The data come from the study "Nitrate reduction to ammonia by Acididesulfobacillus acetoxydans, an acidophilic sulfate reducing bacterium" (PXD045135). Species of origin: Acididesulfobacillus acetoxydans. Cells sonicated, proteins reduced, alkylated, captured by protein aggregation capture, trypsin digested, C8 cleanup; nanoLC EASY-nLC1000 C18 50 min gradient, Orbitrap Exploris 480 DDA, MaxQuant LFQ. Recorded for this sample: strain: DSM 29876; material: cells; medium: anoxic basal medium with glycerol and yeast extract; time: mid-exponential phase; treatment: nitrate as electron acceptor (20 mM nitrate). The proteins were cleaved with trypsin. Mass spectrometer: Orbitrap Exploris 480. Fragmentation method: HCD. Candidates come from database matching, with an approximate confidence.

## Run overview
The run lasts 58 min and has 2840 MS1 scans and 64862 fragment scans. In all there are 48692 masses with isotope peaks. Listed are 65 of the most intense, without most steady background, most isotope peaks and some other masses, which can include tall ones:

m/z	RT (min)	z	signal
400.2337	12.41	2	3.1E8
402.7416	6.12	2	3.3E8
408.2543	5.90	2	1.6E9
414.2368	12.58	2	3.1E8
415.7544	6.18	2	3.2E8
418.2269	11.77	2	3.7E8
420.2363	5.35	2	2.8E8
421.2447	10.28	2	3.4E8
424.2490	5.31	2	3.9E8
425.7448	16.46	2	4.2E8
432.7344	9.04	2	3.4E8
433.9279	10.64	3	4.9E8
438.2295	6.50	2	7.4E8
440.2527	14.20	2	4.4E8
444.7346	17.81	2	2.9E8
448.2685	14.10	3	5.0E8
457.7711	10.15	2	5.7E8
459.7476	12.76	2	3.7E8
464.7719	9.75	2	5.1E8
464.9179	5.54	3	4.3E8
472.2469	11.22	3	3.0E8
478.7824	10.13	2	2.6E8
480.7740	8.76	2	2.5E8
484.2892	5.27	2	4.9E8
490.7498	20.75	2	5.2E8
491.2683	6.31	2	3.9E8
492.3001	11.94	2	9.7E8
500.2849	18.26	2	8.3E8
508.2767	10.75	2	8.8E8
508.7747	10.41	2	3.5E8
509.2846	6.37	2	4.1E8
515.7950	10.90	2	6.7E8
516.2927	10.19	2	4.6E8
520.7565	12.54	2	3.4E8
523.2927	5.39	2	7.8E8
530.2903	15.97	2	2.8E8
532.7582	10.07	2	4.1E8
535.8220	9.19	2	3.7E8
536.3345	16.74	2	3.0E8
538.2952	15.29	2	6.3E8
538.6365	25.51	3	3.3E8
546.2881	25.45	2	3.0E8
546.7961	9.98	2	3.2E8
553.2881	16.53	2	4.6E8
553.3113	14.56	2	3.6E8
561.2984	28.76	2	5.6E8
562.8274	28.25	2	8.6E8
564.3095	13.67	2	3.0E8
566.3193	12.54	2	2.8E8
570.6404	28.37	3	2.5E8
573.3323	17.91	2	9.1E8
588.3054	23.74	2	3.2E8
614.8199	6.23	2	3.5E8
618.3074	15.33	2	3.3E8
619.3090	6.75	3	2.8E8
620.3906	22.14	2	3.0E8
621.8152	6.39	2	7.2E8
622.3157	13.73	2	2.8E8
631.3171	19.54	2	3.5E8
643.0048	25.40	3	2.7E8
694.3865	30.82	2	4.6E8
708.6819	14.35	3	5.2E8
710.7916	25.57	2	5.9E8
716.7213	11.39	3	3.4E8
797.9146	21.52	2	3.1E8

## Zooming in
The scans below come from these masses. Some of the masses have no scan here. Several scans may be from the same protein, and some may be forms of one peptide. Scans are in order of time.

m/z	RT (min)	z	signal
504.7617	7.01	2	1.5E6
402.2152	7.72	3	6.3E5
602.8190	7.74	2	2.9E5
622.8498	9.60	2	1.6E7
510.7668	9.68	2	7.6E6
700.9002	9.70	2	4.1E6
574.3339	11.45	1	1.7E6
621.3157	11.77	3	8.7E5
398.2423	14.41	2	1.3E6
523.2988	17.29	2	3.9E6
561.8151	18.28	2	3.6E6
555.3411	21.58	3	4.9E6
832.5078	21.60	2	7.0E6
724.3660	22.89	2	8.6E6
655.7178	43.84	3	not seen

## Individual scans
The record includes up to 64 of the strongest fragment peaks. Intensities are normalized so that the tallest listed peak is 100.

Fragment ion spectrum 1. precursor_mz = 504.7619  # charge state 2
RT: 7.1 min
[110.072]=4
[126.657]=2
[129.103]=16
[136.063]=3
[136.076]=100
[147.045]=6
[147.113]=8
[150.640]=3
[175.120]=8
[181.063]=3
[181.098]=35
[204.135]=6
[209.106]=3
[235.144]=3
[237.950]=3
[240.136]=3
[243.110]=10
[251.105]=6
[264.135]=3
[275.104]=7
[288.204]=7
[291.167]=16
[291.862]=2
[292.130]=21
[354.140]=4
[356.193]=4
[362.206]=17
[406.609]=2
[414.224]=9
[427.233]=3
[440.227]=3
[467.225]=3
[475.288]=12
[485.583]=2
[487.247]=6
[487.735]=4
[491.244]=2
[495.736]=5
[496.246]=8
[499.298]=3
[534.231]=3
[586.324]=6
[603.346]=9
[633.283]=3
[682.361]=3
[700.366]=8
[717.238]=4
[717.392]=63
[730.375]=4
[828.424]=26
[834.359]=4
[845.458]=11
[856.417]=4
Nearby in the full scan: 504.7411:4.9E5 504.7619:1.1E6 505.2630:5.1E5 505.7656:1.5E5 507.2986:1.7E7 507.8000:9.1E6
Match: YQNQLASGK - 99%
Fragment annotation: 129.103 (y_1-H2O), 136.076 (imm. Y), 147.113 (y_1), 204.135 (y_2), 243.110 (int QN), 264.135 (a_2), 275.104 (b_2-NH3), 291.167 (y_3), 292.130 (b_2), 356.193 (int NQL), 362.206 (y_4), 414.224 (y_8-H2O++), 427.233 (int NQLA), 475.288 (y_5), 496.246 (prec-NH3++), 534.231 (b_4), 586.324 (y_6-NH3), 603.346 (y_6), 700.366 (y_7-NH3), 717.392 (y_7), 828.424 (y_8-NH3), 845.458 (y_8)

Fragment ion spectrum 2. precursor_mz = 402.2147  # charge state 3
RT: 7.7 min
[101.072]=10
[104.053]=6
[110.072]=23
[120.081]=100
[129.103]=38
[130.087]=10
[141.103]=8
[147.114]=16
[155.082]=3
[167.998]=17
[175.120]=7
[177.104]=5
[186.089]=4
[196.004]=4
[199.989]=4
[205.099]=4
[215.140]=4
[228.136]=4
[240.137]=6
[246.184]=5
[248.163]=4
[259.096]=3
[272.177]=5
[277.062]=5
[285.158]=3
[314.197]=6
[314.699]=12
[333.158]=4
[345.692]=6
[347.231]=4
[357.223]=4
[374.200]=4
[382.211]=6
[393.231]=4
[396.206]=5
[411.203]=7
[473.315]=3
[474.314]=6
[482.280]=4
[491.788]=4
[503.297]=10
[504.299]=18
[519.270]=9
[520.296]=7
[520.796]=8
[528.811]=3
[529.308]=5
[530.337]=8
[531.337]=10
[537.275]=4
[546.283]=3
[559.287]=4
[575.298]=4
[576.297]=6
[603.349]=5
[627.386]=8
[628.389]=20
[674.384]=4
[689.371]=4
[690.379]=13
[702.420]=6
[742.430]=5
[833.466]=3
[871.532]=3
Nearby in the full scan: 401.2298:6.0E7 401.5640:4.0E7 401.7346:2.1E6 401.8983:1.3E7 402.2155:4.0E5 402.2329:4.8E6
Match: IEEMVEKAQK - 90%
Fragment annotation: 101.072 (imm. Q), 104.053 (imm. M), 129.103 (y_1-H2O), 130.087 (y_1-NH3), 147.114 (y_1), 215.140 (a_2), 396.206 (prec-H2O+++), 474.314 (y_4), 537.275 (y_9-H2O++), 546.283 (y_9++), 603.349 (y_5), 702.420 (y_6), 833.466 (y_7)
Likely co-fragmented peptide: FGQKNPGVQVK (3+), giving 205.099 (b_2), 246.184 (y_2), 333.158 (b_3), 473.315 (y_4), 530.337 (y_5), 575.298 (b_5), 627.386 (y_6)

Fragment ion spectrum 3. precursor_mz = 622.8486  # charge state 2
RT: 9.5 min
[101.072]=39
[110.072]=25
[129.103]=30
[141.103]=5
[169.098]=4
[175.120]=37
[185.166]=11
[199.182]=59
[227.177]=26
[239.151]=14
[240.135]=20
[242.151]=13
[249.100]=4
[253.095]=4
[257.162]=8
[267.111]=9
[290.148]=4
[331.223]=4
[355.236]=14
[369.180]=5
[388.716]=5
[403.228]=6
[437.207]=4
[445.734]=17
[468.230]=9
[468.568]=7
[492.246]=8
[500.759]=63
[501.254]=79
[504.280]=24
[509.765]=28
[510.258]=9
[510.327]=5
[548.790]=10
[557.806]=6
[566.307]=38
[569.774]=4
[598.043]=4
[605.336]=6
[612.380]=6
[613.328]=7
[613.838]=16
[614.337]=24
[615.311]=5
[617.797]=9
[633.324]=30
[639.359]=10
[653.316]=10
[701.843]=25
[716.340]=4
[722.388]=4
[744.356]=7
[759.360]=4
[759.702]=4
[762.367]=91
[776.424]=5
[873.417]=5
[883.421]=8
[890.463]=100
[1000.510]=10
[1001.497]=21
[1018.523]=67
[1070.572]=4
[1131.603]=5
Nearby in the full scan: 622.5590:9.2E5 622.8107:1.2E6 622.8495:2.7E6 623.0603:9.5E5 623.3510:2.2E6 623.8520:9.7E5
Match: LLQKEETLDR - 99%
Fragment annotation: 101.072 (imm. Q), 175.120 (y_1), 199.182 (a_2), 227.177 (b_2), 242.151 (int LQ), 257.162 (int QK), 290.148 (y_2), 355.236 (b_3), 403.228 (y_3), 445.734 (y_7++), 500.759 (y_8-H2O++), 501.254 (y_8-NH3++), 504.280 (y_4), 509.765 (y_8++), 566.307 (y_9++), 612.380 (b_5), 613.838 (prec-H2O++), 614.337 (prec-NH3++), 615.311 (y_5-H2O), 633.324 (y_5), 744.356 (y_6-H2O), 762.367 (y_6), 890.463 (y_7), 1000.510 (y_8-H2O), 1001.497 (y_8-NH3), 1018.523 (y_8), 1070.572 (b_9), 1131.603 (y_9)

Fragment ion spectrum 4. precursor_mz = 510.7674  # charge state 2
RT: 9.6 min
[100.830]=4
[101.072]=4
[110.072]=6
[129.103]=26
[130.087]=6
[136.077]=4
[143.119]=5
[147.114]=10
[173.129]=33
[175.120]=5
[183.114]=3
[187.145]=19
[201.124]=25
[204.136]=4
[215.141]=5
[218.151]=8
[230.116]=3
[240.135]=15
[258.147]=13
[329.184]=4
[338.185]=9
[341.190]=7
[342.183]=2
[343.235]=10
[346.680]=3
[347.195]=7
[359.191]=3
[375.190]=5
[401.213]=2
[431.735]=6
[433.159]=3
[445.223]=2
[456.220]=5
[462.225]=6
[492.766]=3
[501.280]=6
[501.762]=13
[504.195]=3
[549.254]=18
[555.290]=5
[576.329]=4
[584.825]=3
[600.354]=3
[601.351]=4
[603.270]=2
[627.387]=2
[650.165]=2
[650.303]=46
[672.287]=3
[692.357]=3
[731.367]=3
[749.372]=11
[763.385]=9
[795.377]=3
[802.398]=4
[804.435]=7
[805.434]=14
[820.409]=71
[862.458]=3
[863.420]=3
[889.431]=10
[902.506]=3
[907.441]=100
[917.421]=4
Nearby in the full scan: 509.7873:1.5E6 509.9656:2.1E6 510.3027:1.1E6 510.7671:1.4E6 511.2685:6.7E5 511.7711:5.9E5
Match: ISGLTSDEAK - 99%
Fragment annotation: 129.103 (y_1-H2O), 130.087 (y_1-NH3), 147.114 (y_1), 173.129 (a_2), 183.114 (b_2-H2O), 187.145 (int LT-CO), 201.124 (b_2), 215.141 (int LT), 218.151 (y_2), 240.135 (b_3-H2O), 258.147 (b_3), 329.184 (y_3-H2O), 347.195 (y_3), 433.159 (int TSDE), 445.223 (y_9-H2O++), 462.225 (y_4), 501.762 (prec-H2O++), 549.254 (y_5), 650.303 (y_6), 763.385 (y_7), 802.398 (y_8-H2O), 820.409 (y_8), 889.431 (y_9-H2O), 907.441 (y_9)

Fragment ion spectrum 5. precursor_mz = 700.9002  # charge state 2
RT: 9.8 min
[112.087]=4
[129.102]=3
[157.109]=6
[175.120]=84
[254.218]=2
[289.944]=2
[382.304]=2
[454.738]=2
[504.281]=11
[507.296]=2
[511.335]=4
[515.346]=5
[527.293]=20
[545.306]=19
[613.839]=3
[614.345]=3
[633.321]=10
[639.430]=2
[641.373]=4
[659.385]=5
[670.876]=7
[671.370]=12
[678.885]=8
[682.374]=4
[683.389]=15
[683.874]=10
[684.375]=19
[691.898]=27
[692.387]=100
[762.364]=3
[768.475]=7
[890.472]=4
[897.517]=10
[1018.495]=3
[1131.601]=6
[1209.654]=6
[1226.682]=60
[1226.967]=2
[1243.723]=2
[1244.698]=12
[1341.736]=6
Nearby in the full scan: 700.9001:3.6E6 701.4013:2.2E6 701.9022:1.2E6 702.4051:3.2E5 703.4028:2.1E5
Relative to scan 3, this peptide measures about 156.10 Da heavier. Shared peaks include scan 3's y_1, y_4, y_5, y_6, y_7 and y_9. Moved by the same mass: scan 3's b_3 to 511.335 (b_4 here), b_5 to 768.475 (b_6 here), b_9 to 1226.682 (b_10 here).
Match: RLLQKEETLDR - 99%
Fragment annotation: 112.087 (imm. R-NH3), 157.109 (y_1-H2O), 175.120 (y_1), 504.281 (y_4), 511.335 (b_4), 613.839 (b_10++), 614.345 (b_10++ iso1), 633.321 (y_5), 639.430 (b_5), 691.898 (prec-H2O++), 692.387 (prec-NH3++), 762.364 (y_6), 768.475 (b_6), 890.472 (y_7), 897.517 (b_7), 1131.601 (y_9), 1209.654 (b_10-NH3), 1226.682 (b_10), 1244.698 (y_10)

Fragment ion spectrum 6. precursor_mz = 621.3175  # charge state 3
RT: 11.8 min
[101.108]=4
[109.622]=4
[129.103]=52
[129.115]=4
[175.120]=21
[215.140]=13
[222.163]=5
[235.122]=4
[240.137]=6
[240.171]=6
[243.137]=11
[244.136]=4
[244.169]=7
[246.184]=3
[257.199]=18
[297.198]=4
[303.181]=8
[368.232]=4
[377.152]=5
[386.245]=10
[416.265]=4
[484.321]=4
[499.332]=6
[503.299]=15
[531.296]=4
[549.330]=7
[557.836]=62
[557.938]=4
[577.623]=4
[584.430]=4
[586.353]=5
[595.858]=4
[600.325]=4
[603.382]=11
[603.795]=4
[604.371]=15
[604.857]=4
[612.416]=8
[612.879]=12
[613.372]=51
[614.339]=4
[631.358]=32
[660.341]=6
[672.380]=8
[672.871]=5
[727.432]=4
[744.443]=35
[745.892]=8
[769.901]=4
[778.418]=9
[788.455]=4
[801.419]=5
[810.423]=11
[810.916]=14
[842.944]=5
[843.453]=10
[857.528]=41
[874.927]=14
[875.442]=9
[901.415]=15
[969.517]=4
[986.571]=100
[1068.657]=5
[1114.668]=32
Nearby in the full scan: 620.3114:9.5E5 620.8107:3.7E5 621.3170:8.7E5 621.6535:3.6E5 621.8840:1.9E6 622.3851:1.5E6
Match: IEEM[Oxidation]VEKAQKEVEQR - 90%
Fragment annotation: 101.108 (imm. K), 129.115 (imm. R), 175.120 (y_1), 215.140 (a_2), 243.137 (b_2), 303.181 (y_2), 531.296 (y_4), 614.339 (y_10-NH3++), 660.341 (y_5), 672.380 (y_11++), 745.892 (y_12++), 778.418 (y_13-CH4SO++), 801.419 (y_13-H2O++), 810.423 (y_13++), 842.944 (y_14-CH4SO++), 843.453 (y_14-CH4SO++ iso1), 874.927 (y_14++), 875.442 (b_7), 969.517 (y_8-H2O)
Likely co-fragmented peptide: KKELLQSLQR (2+), giving 257.199 (b_2), 386.245 (b_3), 416.265 (y_3), 499.332 (b_4), 503.299 (y_4), 612.416 (b_5), 631.358 (y_5), 744.443 (y_6), 857.528 (y_7), 986.571 (y_8), 1068.657 (b_9), 1114.668 (y_9)

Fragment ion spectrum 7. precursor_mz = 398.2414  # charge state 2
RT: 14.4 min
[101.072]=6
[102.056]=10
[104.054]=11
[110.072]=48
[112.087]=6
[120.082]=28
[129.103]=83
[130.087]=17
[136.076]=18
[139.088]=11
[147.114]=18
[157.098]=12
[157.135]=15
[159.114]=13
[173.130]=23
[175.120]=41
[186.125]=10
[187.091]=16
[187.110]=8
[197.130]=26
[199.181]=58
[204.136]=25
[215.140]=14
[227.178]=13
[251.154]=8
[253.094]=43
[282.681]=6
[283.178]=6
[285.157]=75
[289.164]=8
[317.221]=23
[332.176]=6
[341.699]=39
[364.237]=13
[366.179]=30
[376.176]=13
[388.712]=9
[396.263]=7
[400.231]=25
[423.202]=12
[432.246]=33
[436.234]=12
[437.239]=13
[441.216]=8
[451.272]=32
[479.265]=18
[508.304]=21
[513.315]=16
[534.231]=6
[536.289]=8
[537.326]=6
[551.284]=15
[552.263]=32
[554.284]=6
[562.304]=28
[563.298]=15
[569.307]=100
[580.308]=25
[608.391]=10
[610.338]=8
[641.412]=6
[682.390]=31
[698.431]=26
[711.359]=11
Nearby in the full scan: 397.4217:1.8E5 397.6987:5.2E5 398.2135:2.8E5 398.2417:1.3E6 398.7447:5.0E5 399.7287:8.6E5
Match: LLHDIGK - 45%; LLHDLGK - 45%
These differ only by I and L, which have the same mass.
Fragment annotation, taking the likeliest candidate: 110.072 (imm. H), 129.103 (y_1-H2O), 130.087 (y_1-NH3), 147.114 (y_1), 186.125 (y_2-H2O), 187.110 (y_2-NH3), 199.181 (a_2), 204.136 (y_2), 227.178 (b_2), 285.157 (y_5++), 317.221 (y_3), 341.699 (y_6++), 364.237 (b_3), 366.179 (int LHD), 423.202 (int HDIG), 432.246 (y_4), 451.272 (a_4), 479.265 (b_4), 569.307 (y_5), 682.390 (y_6)

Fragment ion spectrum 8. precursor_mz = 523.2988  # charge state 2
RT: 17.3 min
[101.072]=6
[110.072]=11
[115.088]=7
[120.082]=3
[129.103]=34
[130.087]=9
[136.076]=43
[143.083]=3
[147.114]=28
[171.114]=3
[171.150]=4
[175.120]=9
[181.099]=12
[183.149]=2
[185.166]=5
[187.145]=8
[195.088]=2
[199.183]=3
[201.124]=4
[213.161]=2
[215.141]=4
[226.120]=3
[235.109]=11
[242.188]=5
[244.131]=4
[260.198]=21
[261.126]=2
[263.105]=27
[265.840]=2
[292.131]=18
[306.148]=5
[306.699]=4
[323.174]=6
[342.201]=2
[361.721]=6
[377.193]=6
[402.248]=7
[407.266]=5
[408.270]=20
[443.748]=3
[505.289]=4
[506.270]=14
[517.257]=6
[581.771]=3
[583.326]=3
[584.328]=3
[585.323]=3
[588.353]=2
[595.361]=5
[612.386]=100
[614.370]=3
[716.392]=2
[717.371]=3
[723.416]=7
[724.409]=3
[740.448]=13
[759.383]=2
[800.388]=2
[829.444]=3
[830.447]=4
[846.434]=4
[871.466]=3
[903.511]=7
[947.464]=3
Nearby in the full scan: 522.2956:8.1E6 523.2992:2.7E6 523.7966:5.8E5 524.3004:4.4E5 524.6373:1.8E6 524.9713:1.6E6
Match: AAYQPLLNR - 98%
Fragment annotation: 101.072 (imm. Q), 115.088 (a_2), 136.076 (imm. Y), 143.083 (b_2), 175.120 (y_1), 306.148 (b_3), 306.699 (y_5++), 402.248 (y_3), 443.748 (y_7-NH3++), 595.361 (y_5-NH3), 612.386 (y_5), 723.416 (y_6-NH3), 740.448 (y_6), 871.466 (b_8), 903.511 (y_7)

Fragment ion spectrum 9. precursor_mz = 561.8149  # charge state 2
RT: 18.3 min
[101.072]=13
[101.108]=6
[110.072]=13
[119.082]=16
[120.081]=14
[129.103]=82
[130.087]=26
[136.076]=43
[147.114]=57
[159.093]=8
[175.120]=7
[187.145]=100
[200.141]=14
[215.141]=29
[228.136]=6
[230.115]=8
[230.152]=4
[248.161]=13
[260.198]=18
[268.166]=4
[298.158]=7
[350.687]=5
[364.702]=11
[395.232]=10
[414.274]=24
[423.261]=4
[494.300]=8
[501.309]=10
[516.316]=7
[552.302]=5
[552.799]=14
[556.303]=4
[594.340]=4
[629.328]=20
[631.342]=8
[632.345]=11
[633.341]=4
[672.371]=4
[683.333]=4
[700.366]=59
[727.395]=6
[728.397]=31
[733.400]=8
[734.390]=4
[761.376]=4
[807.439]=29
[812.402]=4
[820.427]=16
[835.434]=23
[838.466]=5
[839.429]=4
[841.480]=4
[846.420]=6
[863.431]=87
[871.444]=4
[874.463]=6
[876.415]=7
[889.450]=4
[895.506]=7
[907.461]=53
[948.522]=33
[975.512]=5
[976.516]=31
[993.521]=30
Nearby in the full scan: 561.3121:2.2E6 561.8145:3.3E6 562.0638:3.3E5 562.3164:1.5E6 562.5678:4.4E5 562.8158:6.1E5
Match: RETLEAYIK - 98%
Fragment annotation: 101.108 (imm. K), 129.103 (y_1-H2O), 130.087 (y_1-NH3), 136.076 (imm. Y), 147.114 (y_1), 260.198 (y_2), 350.687 (b_6++), 423.261 (y_3), 494.300 (y_4), 629.328 (b_5), 672.371 (a_6), 683.333 (b_6-NH3), 700.366 (b_6), 835.434 (a_7), 863.431 (b_7), 948.522 (a_8), 976.516 (b_8)

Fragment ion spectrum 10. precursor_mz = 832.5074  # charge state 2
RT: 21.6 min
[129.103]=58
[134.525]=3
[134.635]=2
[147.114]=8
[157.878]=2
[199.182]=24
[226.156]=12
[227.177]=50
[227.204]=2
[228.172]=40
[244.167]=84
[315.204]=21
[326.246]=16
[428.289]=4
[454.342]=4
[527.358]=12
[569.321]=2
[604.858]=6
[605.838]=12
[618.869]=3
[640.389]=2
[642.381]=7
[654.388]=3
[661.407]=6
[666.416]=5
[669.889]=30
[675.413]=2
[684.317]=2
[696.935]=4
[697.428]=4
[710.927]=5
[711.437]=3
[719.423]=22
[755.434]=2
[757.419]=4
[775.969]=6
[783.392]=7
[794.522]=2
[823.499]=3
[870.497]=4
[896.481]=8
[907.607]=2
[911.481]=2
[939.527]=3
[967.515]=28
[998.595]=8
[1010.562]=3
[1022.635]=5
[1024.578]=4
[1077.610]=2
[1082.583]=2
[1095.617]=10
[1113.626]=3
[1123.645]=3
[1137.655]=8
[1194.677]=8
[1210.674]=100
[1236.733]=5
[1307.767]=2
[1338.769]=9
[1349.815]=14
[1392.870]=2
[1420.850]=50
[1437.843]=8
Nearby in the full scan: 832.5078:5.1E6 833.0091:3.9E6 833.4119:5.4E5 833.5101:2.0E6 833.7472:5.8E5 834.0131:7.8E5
Match: IIVKPDKIDDVLAPK - 99%
Fragment annotation: 129.103 (y_1-H2O), 147.114 (y_1), 199.182 (a_2), 226.156 (y_2-H2O), 227.177 (b_2), 228.172 (int VK), 244.167 (y_2), 315.204 (y_3), 326.246 (b_3), 428.289 (y_4), 454.342 (b_4), 527.358 (y_5), 605.838 (y_11++), 618.869 (b_11++), 642.381 (y_6), 666.416 (b_6), 669.889 (y_12++), 675.413 (b_12++), 710.927 (b_13++), 719.423 (y_13++), 757.419 (y_7), 775.969 (y_14++), 794.522 (b_7), 823.499 (prec-H2O++), 870.497 (y_8), 907.607 (b_8), 998.595 (y_9), 1022.635 (b_9), 1095.617 (y_10-H2O), 1113.626 (y_10), 1137.655 (b_10), 1210.674 (y_11), 1236.733 (b_11), 1338.769 (y_12), 1349.815 (b_12), 1420.850 (b_13), 1437.843 (y_13)

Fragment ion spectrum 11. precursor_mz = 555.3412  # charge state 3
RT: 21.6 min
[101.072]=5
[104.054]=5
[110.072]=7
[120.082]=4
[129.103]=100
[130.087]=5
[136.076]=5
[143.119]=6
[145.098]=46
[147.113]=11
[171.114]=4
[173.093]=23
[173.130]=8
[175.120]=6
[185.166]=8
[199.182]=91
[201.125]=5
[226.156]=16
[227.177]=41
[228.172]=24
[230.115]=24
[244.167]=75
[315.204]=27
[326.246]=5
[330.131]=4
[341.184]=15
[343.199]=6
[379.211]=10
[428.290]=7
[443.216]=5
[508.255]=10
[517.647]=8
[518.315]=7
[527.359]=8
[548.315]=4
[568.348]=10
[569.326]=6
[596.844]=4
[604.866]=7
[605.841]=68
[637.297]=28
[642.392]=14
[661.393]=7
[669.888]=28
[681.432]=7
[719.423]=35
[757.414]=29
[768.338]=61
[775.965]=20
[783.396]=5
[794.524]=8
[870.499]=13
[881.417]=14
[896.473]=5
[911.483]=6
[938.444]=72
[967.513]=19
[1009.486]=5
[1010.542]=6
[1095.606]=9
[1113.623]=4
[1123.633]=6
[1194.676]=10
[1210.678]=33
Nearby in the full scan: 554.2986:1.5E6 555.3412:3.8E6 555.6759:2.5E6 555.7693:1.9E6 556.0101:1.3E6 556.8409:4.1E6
Same neutral mass as scan 10, at another charge and at about the same time. Recurring here: scan 10's y_7, y_8, y_10, y_11, y_11++, y_12++, y_13++ and y_14++.
Match: IIVKPDKIDDVLAPK - 99%
Fragment annotation: 129.103 (y_1-H2O), 130.087 (y_1-NH3), 147.113 (y_1), 199.182 (a_2), 226.156 (y_2-H2O), 227.177 (b_2), 228.172 (int VK), 244.167 (y_2), 315.204 (y_3), 326.246 (b_3), 330.131 (int DDV), 341.184 (int KPD), 379.211 (y_7++), 428.290 (y_4), 443.216 (int IDDV), 517.647 (y_14+++), 527.359 (y_5), 548.315 (y_10-H2O++), 605.841 (y_11++), 642.392 (y_6), 669.888 (y_12++), 719.423 (y_13++), 757.414 (y_7), 775.965 (y_14++), 794.524 (b_7), 870.499 (y_8), 1095.606 (y_10-H2O), 1113.623 (y_10), 1210.678 (y_11)
Likely co-fragmented peptide: TAGLMEEGFR (2+), giving 173.093 (b_2), 175.120 (y_1), 230.115 (b_3), 343.199 (b_4), 508.255 (y_4), 637.297 (y_5), 768.338 (y_6), 938.444 (y_8), 1009.486 (y_9)

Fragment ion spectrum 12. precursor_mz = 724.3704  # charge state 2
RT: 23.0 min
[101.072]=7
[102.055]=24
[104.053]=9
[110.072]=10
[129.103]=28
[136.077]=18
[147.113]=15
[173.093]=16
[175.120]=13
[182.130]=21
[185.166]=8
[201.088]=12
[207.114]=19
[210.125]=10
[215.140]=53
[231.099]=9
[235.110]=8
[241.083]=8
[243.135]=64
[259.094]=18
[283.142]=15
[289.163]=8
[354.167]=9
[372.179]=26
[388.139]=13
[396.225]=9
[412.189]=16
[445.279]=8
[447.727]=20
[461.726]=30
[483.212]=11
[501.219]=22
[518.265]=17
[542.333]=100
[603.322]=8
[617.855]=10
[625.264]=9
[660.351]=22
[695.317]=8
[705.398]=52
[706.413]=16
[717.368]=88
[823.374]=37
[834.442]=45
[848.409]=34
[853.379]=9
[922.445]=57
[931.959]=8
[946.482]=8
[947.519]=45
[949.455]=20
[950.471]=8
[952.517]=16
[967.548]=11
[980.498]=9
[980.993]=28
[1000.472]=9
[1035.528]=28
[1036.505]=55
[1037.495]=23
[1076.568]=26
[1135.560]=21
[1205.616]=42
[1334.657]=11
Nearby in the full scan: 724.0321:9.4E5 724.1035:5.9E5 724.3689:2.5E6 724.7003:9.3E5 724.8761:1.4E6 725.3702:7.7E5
Match: IEEELEYPGQIK - 99%
Fragment annotation: 101.072 (imm. Q), 102.055 (imm. E), 129.103 (y_1-H2O), 136.077 (imm. Y), 147.113 (y_1), 215.140 (a_2), 243.135 (b_2), 283.142 (int PGQ), 354.167 (b_3-H2O), 372.179 (b_3), 388.139 (int EEE), 396.225 (int PGQI), 445.279 (y_4), 483.212 (b_4-H2O), 501.219 (b_4), 542.333 (y_5), 705.398 (y_6), 834.442 (y_7), 947.519 (y_8), 1076.568 (y_9), 1205.616 (y_10), 1334.657 (y_11)
Likely co-fragmented peptide: TGAGHGVDQVLVSTMGGSQVNR (3+), giving 175.120 (y_1), 289.163 (y_2), 603.322 (y_5), 695.317 (b_8), 717.368 (y_7), 823.374 (b_9), 848.409 (y_8), 922.445 (b_10), 949.455 (y_9), 1035.528 (b_11), 1135.560 (y_11)

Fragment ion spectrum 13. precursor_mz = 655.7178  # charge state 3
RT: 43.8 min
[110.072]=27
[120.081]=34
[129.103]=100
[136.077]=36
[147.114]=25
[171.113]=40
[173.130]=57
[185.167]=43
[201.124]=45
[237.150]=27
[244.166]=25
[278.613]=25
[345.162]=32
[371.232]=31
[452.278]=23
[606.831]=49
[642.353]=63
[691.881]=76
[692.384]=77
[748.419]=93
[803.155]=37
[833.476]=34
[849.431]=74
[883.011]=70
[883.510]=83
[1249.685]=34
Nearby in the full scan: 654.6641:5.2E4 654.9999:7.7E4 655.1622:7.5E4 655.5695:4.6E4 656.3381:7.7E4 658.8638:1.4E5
Match: TVVAVLVAAADAVSAARPGAR - 90%
Fragment annotation: 171.113 (int VA), 173.130 (a_2), 201.124 (b_2), 371.232 (b_4), 606.831 (y_13++), 642.353 (y_14++), 691.881 (y_15++), 692.384 (y_15++ iso1), 748.419 (y_16++), 833.476 (y_18++), 883.011 (y_19++), 883.510 (y_19++ iso1)

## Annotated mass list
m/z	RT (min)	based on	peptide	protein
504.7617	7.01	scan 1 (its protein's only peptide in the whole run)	YQNQLASGK	Bacterial flagellin N-terminal helical region (A0A8S0Y0I3) (rests on one peptide)
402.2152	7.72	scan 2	IEEMVEKAQK	rny
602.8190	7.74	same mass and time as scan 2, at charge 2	IEEMVEKAQK	rny
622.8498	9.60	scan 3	LLQKEETLDR	rny
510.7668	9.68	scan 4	ISGLTSDEAK	rny
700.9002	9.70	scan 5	RLLQKEETLDR	rny
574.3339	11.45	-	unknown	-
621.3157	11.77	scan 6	IEEM[Oxidation]VEKAQKEVEQR	rny
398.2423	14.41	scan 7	LLHDIGK (I or L uncertain)	rny
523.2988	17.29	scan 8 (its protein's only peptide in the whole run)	AAYQPLLNR	Branched-chain amino acid transport system / permease component (A0A8S0XBA1) (rests on one peptide)
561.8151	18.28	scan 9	RETLEAYIK	rny
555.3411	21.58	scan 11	IIVKPDKIDDVLAPK	rny
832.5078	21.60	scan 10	IIVKPDKIDDVLAPK	rny
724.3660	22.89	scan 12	IEEELEYPGQIK	rny
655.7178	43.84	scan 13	TVVAVLVAAADAVSAARPGAR	rny

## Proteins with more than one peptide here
- Scans 2, 3, 4, 5, 6, 7, 9, 10, 11, 12 and 13: 10 peptides of Ribonuclease Y (rny, A0A8S0WH74). These scans cover residues 93-103, 143-152, 280-294, 362-368, 410-439, 468-482 and 491-502 of its 516 residues.